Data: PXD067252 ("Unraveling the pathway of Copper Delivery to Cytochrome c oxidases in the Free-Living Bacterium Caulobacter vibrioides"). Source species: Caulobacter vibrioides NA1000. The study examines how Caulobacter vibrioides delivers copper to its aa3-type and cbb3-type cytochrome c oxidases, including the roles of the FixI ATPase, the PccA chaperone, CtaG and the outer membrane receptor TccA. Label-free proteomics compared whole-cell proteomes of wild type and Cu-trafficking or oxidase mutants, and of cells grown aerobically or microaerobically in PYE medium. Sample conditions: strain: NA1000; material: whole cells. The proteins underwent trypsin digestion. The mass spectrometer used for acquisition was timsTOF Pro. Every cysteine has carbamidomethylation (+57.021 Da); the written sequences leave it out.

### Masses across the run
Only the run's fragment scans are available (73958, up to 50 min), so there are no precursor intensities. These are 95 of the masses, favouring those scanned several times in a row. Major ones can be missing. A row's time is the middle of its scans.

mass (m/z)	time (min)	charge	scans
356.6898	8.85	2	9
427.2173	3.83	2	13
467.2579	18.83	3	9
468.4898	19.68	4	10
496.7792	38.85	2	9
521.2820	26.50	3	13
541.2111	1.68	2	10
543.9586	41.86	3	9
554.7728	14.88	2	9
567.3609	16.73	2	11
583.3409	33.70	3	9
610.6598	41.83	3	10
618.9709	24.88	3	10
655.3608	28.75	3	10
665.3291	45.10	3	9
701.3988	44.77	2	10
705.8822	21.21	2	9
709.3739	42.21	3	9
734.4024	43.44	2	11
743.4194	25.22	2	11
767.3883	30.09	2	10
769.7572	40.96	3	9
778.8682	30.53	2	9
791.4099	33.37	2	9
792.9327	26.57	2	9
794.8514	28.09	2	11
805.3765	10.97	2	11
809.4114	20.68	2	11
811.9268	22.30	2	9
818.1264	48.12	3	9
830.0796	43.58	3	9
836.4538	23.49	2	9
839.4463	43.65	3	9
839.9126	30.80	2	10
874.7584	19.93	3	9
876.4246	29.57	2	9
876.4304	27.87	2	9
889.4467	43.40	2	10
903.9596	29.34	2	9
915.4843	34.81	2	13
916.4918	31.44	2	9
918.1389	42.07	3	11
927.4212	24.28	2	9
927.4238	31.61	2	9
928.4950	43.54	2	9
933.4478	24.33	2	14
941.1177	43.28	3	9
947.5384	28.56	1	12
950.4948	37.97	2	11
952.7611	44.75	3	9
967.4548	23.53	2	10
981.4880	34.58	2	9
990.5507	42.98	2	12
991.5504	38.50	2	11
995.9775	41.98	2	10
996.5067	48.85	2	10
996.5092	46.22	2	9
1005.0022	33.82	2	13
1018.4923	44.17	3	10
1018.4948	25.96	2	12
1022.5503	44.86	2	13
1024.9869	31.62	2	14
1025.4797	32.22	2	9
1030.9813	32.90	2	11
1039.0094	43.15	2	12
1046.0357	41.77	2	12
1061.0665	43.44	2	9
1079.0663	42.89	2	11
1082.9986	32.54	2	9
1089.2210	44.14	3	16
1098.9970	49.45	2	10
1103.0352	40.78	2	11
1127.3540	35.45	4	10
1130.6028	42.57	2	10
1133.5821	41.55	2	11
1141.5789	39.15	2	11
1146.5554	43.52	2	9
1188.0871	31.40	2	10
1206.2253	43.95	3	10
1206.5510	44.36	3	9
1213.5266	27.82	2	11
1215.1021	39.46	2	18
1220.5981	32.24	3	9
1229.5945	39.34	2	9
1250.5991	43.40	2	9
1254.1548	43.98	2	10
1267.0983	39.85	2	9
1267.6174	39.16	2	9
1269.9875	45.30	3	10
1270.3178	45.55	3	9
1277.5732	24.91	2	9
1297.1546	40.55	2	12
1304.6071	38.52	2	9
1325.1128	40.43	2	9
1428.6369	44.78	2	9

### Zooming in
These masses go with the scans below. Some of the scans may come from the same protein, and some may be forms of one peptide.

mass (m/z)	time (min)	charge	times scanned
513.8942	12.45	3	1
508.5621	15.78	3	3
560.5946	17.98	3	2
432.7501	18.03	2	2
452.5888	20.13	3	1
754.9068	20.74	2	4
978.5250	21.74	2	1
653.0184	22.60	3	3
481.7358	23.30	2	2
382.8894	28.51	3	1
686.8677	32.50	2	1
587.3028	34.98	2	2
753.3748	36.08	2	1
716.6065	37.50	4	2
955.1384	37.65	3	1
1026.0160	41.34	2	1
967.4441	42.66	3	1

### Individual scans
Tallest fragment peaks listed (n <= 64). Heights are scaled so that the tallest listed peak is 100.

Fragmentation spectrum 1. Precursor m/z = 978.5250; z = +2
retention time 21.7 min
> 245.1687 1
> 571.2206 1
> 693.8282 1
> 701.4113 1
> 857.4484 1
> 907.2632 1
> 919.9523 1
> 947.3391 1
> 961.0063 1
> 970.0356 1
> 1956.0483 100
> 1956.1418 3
Annotation:
701.4113  y6
1956.0483  prec
First choice: KQGGQGNGVGSSVVTEVKPK, 60%
From: ATP-dependent Clp protease adapter protein ClpS (clpS, B8GZM8), if the peptide is right

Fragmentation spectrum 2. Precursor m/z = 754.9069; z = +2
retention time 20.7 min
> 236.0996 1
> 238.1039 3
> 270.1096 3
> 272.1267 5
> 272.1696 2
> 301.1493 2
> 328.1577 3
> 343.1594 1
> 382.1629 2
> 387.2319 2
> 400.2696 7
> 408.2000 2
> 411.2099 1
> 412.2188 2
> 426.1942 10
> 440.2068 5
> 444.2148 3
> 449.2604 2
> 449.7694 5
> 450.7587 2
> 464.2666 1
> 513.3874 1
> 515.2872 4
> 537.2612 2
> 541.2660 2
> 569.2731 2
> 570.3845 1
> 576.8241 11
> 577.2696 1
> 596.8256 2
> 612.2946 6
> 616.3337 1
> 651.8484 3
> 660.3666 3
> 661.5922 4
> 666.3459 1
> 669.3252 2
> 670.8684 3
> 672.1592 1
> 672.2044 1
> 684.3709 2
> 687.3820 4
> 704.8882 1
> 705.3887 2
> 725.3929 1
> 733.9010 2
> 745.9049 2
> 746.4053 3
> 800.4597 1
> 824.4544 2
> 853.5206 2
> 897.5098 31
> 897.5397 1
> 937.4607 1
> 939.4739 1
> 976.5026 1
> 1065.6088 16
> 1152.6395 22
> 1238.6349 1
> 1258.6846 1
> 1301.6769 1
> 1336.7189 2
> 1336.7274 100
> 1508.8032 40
Annotation:
272.1696  y2
400.2696  y3
515.2872  y4
616.3337  y5
687.3820  y6
800.4597  y7
897.5098  y8
449.2604  y8 2+
1065.6088  y10
1152.6395  y11
576.8241  y11 2+
1336.7189  y13
444.2148  b5
541.2660  b6
612.2946  b7
426.1942  b5-H2O
976.5026  b11-H2O
745.9049  prec-H2O 2+
746.4053  prec-NH3 2+
1508.8032  prec
343.1594  int(APSS)
First choice: TAPSSPAPLATDKPR, 99%
From: Inositol ABC transport system, permease protein IatP (iatP, A0A0H3C5V7)

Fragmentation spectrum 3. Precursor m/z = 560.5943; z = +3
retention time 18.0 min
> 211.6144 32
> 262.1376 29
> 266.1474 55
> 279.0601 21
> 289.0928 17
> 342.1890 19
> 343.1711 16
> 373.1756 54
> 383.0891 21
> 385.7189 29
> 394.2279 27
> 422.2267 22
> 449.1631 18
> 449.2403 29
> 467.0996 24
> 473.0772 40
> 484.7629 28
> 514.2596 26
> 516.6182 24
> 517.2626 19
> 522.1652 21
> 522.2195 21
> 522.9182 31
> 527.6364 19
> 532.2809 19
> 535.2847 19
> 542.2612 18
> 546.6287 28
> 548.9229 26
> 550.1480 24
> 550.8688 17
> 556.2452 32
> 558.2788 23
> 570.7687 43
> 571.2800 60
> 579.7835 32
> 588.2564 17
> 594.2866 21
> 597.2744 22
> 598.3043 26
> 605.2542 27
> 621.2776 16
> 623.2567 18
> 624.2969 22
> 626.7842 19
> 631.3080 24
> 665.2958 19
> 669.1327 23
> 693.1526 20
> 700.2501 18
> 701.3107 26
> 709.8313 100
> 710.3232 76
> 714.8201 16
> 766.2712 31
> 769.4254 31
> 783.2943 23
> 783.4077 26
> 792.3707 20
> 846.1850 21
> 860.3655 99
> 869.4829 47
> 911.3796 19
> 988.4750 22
Annotation:
262.1376  y2
522.2195  y4
623.2567  y5
783.2943  y6
422.2267  b3
211.6144  b3 2+
769.4254  b6
449.2403  b7 2+
579.7835  b9 2+
709.8313  b11 2+
373.1756  y3-H2O
605.2542  y5-H2O
766.2712  y6-NH3
621.2776  y10-NH3 2+
542.2612  b4-NH3
570.7687  b9-H2O 2+
571.2800  b9-NH3 2+
701.3107  b11-NH3 2+
394.2279  a3
522.1652  int(CTME)
First choice: RHQHPLQCTMEKD, 90%
From: ATP-dependent Clp protease adapter protein ClpS (clpS, B8GZM8)

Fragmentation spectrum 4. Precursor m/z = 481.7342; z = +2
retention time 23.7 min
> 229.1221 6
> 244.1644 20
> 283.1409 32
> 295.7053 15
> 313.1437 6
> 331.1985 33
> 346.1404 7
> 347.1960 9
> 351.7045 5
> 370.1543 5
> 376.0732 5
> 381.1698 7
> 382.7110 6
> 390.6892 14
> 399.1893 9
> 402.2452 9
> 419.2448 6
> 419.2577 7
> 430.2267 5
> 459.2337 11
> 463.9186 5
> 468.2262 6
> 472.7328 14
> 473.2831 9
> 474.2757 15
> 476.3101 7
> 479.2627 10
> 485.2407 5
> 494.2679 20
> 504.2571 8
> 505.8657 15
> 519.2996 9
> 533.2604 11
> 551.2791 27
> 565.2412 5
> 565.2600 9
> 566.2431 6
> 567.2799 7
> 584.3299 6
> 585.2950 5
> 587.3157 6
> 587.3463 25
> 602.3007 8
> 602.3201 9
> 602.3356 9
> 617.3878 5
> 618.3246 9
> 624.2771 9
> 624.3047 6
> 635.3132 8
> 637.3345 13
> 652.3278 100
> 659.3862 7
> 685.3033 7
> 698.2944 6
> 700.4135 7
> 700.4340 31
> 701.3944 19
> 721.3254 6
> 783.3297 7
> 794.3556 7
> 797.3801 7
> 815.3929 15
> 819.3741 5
Annotation:
244.1644  y2
331.1985  y3
494.2679  y4
551.2791  y5
652.3278  y6
815.3929  y7
635.3132  y6-NH3
797.3801  y7-H2O
399.1893  y7-H2O 2+
283.1409  a2
472.7328  prec-H2O 2+
First choice: FYTGYSPK, 99%
From: Enantioselective peptide amidase (CCNA_02558, A0A0H3C9E2)

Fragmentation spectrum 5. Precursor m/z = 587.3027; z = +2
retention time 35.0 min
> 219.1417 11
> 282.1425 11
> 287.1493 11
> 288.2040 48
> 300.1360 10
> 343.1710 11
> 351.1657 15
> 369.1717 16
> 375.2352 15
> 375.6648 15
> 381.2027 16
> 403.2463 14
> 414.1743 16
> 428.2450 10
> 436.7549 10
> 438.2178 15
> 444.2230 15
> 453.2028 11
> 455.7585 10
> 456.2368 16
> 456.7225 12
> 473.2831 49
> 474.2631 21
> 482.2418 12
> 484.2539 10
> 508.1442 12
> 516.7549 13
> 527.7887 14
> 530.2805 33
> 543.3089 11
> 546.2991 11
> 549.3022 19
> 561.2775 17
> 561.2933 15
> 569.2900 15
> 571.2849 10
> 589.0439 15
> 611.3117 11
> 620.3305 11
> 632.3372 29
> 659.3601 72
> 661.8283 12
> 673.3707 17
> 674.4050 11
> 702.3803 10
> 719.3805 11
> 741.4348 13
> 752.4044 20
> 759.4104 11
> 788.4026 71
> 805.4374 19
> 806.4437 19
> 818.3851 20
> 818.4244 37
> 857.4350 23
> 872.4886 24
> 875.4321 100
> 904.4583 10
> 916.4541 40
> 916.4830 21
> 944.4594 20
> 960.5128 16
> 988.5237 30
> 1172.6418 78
Annotation:
288.2040  y2
473.2831  y4
659.3601  y5
788.4026  y6
875.4321  y7
438.2178  y7 2+
988.5237  y8
857.4350  y7-H2O
282.1425  b3-NH3
369.1717  b4-NH3
First choice: ANLSEWANIR, 99%
From: Enantioselective peptide amidase (CCNA_02558, A0A0H3C9E2)

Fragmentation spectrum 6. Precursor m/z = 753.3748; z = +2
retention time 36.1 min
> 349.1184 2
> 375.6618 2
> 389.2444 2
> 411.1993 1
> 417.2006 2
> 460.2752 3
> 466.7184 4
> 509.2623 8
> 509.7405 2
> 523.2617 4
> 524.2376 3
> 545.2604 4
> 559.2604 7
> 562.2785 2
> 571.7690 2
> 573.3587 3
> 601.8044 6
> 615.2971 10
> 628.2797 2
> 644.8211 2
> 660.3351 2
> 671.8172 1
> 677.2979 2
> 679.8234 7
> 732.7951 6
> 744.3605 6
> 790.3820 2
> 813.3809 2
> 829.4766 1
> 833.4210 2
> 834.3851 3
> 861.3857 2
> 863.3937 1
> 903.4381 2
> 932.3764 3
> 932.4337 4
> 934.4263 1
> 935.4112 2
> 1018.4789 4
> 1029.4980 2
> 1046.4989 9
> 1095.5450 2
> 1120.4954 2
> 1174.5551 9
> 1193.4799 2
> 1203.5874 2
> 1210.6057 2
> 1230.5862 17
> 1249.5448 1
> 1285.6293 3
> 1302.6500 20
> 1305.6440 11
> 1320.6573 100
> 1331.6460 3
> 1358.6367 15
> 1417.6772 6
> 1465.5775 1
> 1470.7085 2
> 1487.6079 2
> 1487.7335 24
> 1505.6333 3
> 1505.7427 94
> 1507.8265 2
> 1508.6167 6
Annotation: no ion series assigned
First choice: none found

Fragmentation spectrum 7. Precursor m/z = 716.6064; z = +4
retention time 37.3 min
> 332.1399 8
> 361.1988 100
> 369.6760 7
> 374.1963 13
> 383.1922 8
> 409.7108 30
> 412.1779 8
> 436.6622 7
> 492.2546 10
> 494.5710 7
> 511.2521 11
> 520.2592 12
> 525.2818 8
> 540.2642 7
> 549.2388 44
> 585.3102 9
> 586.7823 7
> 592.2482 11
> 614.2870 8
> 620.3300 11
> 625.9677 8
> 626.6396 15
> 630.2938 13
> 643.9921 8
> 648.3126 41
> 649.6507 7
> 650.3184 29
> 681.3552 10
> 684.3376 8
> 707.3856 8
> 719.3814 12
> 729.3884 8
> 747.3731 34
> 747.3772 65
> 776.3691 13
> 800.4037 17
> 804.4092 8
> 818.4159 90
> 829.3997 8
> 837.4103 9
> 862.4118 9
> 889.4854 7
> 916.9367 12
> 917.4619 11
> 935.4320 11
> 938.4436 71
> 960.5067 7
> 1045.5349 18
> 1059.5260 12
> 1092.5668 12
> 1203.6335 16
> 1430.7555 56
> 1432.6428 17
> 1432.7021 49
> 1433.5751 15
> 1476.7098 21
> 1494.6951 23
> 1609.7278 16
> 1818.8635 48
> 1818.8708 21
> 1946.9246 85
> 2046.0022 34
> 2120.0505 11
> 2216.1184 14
Annotation:
361.1988  y2
804.4092  y6
935.4320  y7
650.3184  y10 2+
1818.8708  y15
938.4436  y16 2+
625.9677  y16 3+
1946.9246  y17
649.6507  y17 3+
2046.0022  y18
2216.1184  y20
549.2388  b5
648.3126  b6
747.3772  b7
374.1963  b7 2+
818.4159  b8
409.7108  b8 2+
1045.5349  b11
332.1399  b3-H2O
630.2938  b6-H2O
800.4037  b8-H2O
719.3814  a7
383.1922  int(GPID)
511.2521  int(PDQAV)
First choice: HPDQAVVAVAGPIDHGQVHMTNLDWR, 90%
From: Glucokinase (glk, B8GXA8)

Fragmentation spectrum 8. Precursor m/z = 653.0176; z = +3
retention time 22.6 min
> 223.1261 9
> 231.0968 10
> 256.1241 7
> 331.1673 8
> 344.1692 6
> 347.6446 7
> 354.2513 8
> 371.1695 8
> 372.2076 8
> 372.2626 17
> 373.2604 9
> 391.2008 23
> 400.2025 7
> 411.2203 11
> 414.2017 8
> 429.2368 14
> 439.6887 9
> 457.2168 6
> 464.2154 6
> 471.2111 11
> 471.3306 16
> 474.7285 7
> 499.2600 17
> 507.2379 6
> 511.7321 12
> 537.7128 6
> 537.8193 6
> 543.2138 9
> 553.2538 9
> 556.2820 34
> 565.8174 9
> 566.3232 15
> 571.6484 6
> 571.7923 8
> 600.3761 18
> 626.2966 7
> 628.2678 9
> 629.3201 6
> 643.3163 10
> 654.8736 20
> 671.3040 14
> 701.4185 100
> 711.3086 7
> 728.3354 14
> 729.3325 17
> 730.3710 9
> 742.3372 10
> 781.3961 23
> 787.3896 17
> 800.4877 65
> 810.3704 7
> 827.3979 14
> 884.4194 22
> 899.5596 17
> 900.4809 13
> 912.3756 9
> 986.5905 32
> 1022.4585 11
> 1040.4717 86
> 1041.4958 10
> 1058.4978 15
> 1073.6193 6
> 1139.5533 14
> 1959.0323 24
Annotation:
372.2626  y3
471.3306  y4
600.3761  y5
701.4185  y6
800.4877  y7
899.5596  y8
986.5905  y9
1073.6193  y10
565.8174  y11 2+
499.2600  b5
556.2820  b6
671.3040  b7
728.3354  b8
827.3979  b9
414.2017  b9 2+
884.4194  b10
1058.4978  b12
354.2513  y3-H2O
711.3086  b8-NH3
810.3704  b9-NH3
1040.4717  b12-H2O
1139.5533  b13-H2O
643.3163  a7
231.0968  int(TE)
371.1695  int(QGGQ)
429.2368  int(VVTE)
First choice: KQGGQGN[Deamidated]GVGSSVVTEVKPK, 98%
From: ATP-dependent Clp protease adapter protein ClpS (clpS, B8GZM8)

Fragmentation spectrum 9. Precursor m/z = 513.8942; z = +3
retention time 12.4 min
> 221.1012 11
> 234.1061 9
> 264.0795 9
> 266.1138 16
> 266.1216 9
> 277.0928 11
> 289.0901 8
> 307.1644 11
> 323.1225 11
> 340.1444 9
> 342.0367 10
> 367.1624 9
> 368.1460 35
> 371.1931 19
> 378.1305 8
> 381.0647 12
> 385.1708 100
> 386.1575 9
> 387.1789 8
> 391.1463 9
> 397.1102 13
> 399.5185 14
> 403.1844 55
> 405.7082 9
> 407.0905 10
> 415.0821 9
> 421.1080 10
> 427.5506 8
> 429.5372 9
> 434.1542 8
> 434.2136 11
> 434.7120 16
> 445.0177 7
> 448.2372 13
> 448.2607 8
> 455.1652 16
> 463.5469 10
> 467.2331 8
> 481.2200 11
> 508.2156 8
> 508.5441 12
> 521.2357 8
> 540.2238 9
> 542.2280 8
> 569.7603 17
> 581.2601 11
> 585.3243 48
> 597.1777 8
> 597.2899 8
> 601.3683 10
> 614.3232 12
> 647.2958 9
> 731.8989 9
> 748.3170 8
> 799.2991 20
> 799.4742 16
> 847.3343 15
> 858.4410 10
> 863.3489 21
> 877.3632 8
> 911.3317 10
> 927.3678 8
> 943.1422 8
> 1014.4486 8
Annotation:
799.2991  y6
927.3678  y7
266.1216  b2
403.1844  b3
307.1644  b5 2+
371.1931  b6 2+
391.1463  y6-H2O 2+
385.1708  b3-H2O
386.1575  b3-NH3
508.2156  prec-NH3 3+
378.1305  int(TM[Oxidation]E)
First choice: HQHPLQCTM[Oxidation]EKD, 90%
From: ATP-dependent Clp protease adapter protein ClpS (clpS, B8GZM8)

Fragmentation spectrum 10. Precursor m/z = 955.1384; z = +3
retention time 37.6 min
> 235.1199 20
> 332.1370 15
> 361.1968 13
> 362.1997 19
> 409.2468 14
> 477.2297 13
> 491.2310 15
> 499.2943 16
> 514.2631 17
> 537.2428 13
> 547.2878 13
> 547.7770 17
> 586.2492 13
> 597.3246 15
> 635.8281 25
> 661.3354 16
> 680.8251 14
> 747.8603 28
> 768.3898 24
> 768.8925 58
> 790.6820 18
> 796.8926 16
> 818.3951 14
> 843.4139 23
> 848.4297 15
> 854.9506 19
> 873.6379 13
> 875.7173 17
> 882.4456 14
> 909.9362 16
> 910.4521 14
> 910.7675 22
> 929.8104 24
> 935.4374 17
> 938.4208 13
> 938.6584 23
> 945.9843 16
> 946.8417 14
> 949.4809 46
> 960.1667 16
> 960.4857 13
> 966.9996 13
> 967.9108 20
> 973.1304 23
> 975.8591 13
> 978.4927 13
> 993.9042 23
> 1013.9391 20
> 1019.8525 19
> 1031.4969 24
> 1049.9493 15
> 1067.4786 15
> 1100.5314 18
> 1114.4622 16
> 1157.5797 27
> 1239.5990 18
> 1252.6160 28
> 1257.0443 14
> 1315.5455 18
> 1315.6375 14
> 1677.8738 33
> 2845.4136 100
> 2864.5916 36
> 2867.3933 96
Annotation:
361.1968  y2
935.4374  y7
909.9362  y15 2+
235.1199  b2
332.1370  b3-H2O
514.2631  b11-H2O 2+
949.4809  prec-NH3 3+
First choice: HPDQAVVAVAGPIDHGQVHMTNLDWR, 60%
From: Glucokinase (glk, B8GXA8), if the peptide is right

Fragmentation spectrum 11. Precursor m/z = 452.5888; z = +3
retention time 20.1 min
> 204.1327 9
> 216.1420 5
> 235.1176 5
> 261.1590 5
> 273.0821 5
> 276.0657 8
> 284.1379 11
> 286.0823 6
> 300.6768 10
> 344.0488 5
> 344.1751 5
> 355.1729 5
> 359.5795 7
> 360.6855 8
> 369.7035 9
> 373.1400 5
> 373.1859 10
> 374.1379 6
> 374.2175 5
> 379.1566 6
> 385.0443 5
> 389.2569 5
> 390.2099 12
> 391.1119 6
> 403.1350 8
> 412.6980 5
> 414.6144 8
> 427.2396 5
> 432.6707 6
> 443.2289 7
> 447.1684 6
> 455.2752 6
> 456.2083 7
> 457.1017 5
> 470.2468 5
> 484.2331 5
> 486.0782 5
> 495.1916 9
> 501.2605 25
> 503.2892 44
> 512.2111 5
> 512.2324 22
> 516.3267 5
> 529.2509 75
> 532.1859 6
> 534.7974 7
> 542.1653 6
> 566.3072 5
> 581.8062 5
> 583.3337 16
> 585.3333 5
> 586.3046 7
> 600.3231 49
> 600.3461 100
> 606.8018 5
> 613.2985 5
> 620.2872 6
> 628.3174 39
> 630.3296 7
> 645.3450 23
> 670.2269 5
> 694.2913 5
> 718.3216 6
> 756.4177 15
Annotation:
390.2099  y3
503.2892  y4
600.3461  y5
300.6768  y5 2+
585.3333  y10 2+
529.2509  b4
628.3174  b5
756.4177  b6
427.2396  b7 2+
373.1859  y3-NH3
512.2324  b4-NH3
369.7035  b6-H2O 2+
501.2605  a4
600.3231  a5
First choice: WRGEVKPLSQR, 99%
From: Bifunctional NAD(P)H-hydrate repair enzyme (nnrE, A0A0H3C9N6)

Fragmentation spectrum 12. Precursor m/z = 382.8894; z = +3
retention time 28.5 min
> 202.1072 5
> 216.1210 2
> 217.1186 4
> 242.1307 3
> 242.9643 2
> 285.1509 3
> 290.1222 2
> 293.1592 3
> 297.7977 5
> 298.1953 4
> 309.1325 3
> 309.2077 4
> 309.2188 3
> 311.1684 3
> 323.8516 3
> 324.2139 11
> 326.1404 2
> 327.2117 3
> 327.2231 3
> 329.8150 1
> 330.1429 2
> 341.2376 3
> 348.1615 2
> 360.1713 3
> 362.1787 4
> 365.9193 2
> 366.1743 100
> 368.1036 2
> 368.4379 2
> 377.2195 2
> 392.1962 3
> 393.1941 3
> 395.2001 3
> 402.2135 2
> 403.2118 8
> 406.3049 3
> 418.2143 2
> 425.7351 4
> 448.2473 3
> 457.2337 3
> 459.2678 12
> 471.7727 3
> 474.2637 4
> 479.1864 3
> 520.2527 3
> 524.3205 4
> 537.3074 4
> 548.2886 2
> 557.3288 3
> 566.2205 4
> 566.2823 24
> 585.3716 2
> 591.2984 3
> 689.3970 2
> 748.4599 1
Annotation: no ion series assigned
First choice: no peptide assigned

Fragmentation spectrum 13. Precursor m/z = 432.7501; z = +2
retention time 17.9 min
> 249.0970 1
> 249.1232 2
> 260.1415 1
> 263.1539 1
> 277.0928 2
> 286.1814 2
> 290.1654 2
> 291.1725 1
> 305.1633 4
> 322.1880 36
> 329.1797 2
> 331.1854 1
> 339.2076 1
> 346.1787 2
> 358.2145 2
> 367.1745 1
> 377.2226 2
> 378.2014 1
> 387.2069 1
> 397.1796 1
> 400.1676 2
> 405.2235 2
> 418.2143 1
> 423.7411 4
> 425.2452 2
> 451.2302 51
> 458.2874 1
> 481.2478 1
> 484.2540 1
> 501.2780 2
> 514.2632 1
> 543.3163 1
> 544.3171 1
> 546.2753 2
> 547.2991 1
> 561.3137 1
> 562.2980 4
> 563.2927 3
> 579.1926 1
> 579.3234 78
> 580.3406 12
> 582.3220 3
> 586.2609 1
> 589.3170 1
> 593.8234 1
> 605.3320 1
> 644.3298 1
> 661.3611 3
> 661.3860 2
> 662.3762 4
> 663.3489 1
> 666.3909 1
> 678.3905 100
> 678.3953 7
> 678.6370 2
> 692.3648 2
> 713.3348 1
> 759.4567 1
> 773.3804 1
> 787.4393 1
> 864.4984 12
Annotation:
322.1880  y2
451.2302  y3
579.3234  y4
290.1654  y4 2+
678.3953  y5
286.1814  b3
543.3163  b5
305.1633  y2-NH3
561.3137  y4-H2O
562.2980  y4-NH3
661.3611  y5-NH3
331.1854  y5-NH3 2+
759.4567  y6-H2O
263.1539  b5-H2O 2+
423.7411  prec-H2O 2+
864.4984  prec
First choice: SVVKEFR, 85%
From: Large-conductance mechanosensitive channel (mscL, B8H6A4)

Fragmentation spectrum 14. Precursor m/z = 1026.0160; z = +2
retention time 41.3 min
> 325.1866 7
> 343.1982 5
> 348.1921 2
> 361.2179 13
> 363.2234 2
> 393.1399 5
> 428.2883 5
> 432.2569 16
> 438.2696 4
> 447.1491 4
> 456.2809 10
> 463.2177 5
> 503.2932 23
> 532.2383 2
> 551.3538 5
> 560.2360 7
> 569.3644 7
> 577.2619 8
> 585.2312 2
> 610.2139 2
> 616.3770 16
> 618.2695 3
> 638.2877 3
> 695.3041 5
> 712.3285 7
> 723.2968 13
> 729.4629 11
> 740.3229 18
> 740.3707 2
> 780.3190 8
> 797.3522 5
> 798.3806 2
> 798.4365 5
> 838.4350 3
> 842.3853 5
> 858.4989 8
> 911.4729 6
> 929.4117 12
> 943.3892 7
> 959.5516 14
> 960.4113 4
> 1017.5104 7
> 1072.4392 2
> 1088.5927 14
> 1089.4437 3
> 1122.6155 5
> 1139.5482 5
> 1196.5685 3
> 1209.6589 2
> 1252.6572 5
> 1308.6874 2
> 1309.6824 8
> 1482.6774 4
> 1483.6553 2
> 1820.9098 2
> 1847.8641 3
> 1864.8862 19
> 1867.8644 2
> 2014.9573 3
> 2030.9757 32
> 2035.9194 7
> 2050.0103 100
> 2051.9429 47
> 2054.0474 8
Annotation:
638.2877  y5
842.3853  y7
929.4117  y8
1139.5482  y10
1196.5685  y11
1482.6774  y14
798.3806  y15 2+
911.4729  y17 2+
343.1982  b4
456.2809  b5
569.3644  b6
798.4365  b8
1122.6155  b12
1209.6589  b13
325.1866  b4-H2O
438.2696  b5-H2O
551.3538  b6-H2O
838.4350  b9-NH3
428.2883  a5
1017.5104  prec-NH3 2+
First choice: GATLLLNDGGPISGFNDAYR, 99%
From: Inositol ABC transport system, permease protein IatP (iatP, A0A0H3C5V7)
Further peaks fit a co-eluting peptide: AIYDNYGYETEILAASVR (2+, m/z 1024.50): b3 348.1921, y3 361.2179, y4 432.2569, b4 463.2177, y5 503.2932, b5 577.2619, y6 616.3770, y7 729.4629, b6 740.3229, b7 797.3522, y9 959.5516, b8 960.4113, y10 1088.5927, y12 1308.6874

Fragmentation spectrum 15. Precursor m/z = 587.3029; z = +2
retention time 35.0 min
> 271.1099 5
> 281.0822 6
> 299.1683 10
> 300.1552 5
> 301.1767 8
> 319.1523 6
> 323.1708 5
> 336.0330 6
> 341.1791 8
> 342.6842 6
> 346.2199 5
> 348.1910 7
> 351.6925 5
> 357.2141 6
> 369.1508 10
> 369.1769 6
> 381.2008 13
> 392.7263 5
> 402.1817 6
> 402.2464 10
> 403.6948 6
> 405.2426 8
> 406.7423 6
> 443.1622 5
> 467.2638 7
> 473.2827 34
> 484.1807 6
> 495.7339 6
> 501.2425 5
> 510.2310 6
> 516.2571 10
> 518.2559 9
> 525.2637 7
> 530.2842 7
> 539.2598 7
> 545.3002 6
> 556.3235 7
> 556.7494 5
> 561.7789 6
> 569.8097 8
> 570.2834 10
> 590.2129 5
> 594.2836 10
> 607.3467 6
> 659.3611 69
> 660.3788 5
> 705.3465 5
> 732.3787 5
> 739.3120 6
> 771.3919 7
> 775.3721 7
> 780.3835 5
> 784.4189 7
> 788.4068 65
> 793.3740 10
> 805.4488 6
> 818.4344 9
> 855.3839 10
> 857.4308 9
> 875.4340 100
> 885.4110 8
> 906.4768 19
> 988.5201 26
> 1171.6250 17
Same precursor as scan 5 and at about the same time. Recurring here: scan 5's y4, y5, y6, y7 and y8.
Annotation:
402.2464  y3
473.2827  y4
659.3611  y5
788.4068  y6
875.4340  y7
988.5201  y8
299.1683  b3
857.4308  y7-H2O
369.1769  b4-NH3
First choice: ANLSEWANIR, 99%
From: Enantioselective peptide amidase (CCNA_02558, A0A0H3C9E2)

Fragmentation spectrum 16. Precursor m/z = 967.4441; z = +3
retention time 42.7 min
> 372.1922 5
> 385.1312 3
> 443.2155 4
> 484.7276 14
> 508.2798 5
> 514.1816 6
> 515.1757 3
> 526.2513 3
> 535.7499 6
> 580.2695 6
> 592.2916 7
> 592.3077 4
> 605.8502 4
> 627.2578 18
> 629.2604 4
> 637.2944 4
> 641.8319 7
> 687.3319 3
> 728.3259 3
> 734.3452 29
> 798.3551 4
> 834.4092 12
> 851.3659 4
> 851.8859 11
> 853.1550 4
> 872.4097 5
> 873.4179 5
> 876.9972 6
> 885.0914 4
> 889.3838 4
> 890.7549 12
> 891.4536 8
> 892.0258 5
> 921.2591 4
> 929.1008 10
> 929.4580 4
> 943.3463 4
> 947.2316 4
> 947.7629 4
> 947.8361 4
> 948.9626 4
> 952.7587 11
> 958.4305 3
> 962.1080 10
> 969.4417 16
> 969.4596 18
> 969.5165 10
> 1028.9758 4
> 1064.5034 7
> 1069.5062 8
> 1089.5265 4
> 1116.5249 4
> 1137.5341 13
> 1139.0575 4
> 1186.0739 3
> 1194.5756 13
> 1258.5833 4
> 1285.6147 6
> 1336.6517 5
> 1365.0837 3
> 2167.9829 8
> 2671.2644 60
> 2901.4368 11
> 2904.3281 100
Annotation:
580.2695  y4
637.2944  y5
734.3452  y6
484.7276  y8 2+
1069.5062  y9
834.4092  y14 2+
1137.5341  y19 2+
1258.5833  y21 2+
890.7549  y23 3+
929.1008  y24 3+
385.1312  b4
514.1816  b5
627.2578  b6
526.2513  y9-H2O 2+
851.3659  b15-NH3 2+
958.4305  b17-NH3 2+
443.2155  int(DDVL)
First choice: DDPGELFACLDRDDVLTPHPGEFER, 90%
From: Bifunctional NAD(P)H-hydrate repair enzyme (nnrE, A0A0H3C9N6)

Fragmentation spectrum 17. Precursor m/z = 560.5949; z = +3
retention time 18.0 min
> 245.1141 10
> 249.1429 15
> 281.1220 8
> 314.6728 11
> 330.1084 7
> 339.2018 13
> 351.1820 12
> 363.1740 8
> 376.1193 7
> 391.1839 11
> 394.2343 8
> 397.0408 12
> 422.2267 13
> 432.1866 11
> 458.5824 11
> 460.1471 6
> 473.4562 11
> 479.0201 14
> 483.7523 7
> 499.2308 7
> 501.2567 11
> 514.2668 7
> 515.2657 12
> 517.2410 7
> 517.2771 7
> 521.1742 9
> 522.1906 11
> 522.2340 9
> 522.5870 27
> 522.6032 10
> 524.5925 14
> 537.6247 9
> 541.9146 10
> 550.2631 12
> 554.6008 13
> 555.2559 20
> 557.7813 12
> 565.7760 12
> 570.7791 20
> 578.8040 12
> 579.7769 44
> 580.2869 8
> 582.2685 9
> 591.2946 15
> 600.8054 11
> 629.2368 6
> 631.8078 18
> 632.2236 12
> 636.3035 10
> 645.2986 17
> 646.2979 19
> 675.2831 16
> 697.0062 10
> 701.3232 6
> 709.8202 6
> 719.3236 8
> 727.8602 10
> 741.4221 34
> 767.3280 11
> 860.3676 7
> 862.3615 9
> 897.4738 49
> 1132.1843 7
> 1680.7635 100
The same precursor as scan 3 and at about the same time. Shared peaks include scan 3's b3, b9 2+ and b11 2+.
Annotation:
391.1839  y3
422.2267  b3
897.4738  b7
579.7769  b9 2+
645.2986  b10 2+
709.8202  b11 2+
245.1141  y2-NH3
570.7791  b9-H2O 2+
636.3035  b10-H2O 2+
394.2343  a3
339.2018  int(PLQ)
363.1740  int(QHP)
499.2308  int(PLQC)
First choice: RHQHPLQCTMEKD, 90%
From: ATP-dependent Clp protease adapter protein ClpS (clpS, B8GZM8)

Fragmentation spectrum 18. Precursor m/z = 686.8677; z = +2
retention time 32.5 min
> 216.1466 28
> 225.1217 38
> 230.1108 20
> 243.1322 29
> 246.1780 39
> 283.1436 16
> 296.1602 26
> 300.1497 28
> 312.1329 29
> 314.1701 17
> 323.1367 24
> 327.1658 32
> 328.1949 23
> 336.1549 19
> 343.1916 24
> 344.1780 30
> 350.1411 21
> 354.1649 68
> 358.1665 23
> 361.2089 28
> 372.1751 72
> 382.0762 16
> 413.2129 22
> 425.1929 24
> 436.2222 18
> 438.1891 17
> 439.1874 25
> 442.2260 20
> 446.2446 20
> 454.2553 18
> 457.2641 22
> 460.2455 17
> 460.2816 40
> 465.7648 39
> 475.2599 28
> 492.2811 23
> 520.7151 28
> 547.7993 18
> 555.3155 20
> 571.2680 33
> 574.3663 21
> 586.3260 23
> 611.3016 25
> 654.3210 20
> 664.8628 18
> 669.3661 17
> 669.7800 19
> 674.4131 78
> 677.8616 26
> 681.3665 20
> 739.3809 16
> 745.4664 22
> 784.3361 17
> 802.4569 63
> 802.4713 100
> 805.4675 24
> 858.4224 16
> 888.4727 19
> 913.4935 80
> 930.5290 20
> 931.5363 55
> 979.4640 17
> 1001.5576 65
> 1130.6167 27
Annotation:
246.1780  y2
361.2089  y3
460.2816  y4
674.4131  y6
802.4713  y8
930.5290  y9
465.7648  y9 2+
1001.5576  y10
1130.6167  y11
243.1322  b2
372.1751  b3
571.2680  b5
343.1916  y3-H2O
913.4935  y9-NH3
492.2811  y10-H2O 2+
225.1217  b2-H2O
354.1649  b3-H2O
344.1780  a3
677.8616  prec-H2O 2+
296.1602  int(LEA-H2O)
314.1701  int(LEA)
442.2260  int(LEAQ)
First choice: ELEAQGATLVDVK, 99%
From: Enantioselective peptide amidase (CCNA_02558, A0A0H3C9E2)

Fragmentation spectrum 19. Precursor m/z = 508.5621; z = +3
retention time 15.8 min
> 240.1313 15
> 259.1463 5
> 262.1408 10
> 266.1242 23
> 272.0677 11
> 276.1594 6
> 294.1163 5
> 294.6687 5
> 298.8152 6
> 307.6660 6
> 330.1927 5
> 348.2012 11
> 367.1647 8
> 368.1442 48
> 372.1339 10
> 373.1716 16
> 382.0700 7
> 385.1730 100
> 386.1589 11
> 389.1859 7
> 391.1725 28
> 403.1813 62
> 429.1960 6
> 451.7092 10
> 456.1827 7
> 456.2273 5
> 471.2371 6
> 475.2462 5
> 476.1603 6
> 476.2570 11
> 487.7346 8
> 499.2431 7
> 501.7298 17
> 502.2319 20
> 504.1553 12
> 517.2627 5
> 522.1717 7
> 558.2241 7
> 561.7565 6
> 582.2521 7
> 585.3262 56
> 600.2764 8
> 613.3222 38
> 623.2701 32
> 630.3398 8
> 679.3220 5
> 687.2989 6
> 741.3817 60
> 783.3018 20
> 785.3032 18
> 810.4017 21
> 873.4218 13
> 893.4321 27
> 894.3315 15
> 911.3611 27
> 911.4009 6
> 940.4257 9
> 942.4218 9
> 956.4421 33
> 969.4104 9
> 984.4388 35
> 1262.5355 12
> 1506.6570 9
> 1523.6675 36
Relative to scan 9, this peptide measures about 16.00 Da lighter. The peaks in common include scan 9's b2 and b3. Moved by the same mass: that scan's y6 to 783.3018, y7 to 911.3611.
Annotation:
262.1408  y2
623.2701  y5
783.3018  y6
911.3611  y7
456.1827  y7 2+
266.1242  b2
403.1813  b3
613.3222  b5
741.3817  b6
501.7298  b8 2+
1262.5355  b10
373.1716  y3-H2O
894.3315  y7-NH3
385.1730  b3-H2O
386.1589  b3-NH3
984.4388  b8-H2O
687.2989  b11-NH3 2+
585.3262  a5
1523.6675  prec
348.2012  int(HPL)
389.1859  int(MEK)
522.1717  int(CTME)
600.2764  int(PLQCT)
502.2319  b8 2+ isotope
First choice: HQHPLQCTMEKD, 99%
From: ATP-dependent Clp protease adapter protein ClpS (clpS, B8GZM8)

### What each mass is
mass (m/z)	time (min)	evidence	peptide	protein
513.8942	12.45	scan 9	HQHPLQCTM[Oxidation]EKD	clpS
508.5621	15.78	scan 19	HQHPLQCTMEKD	clpS
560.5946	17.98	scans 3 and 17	RHQHPLQCTMEKD	clpS
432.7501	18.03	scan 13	SVVKEFR	mscL
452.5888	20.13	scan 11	WRGEVKPLSQR	nnrE
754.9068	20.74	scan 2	TAPSSPAPLATDKPR	iatP
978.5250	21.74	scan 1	KQGGQGNGVGSSVVTEVKPK (uncertain)	clpS, if the peptide is right
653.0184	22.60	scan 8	KQGGQGN[Deamidated]GVGSSVVTEVKPK	clpS
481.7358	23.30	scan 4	FYTGYSPK	Enantioselective peptide amidase (A0A0H3C9E2)
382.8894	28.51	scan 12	unassigned	-
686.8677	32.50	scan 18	ELEAQGATLVDVK	Enantioselective peptide amidase (A0A0H3C9E2)
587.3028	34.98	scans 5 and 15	ANLSEWANIR	Enantioselective peptide amidase (A0A0H3C9E2)
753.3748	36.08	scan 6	unassigned	-
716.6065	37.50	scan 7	HPDQAVVAVAGPIDHGQVHMTNLDWR	glk
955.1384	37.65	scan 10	HPDQAVVAVAGPIDHGQVHMTNLDWR (uncertain)	glk, if the peptide is right
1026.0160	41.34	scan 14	GATLLLNDGGPISGFNDAYR	iatP
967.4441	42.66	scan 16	DDPGELFACLDRDDVLTPHPGEFER	nnrE

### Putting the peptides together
- Scans 2 and 14: 2 peptides of Inositol ABC transport system, permease protein IatP (iatP, A0A0H3C5V7). These scans cover residues 2-16 and 150-169 of its 332 residues.
- Scans 3, 8, 9, 17 and 19: 3 peptides of ATP-dependent Clp protease adapter protein ClpS (clpS, B8GZM8). These scans cover residues 5-24 and 97-109 of its 109 residues. Scan 1 may belong here too.
- Scans 4, 5, 15 and 18: 3 peptides of Enantioselective peptide amidase (CCNA_02558, A0A0H3C9E2). These scans cover residues 156-165, 308-315 and 326-338 of its 528 residues.
- Scans 11 and 16: 2 peptides of Bifunctional NAD(P)H-hydrate repair enzyme (nnrE, A0A0H3C9N6). These scans cover residues 96-106 and 341-365 of its 483 residues.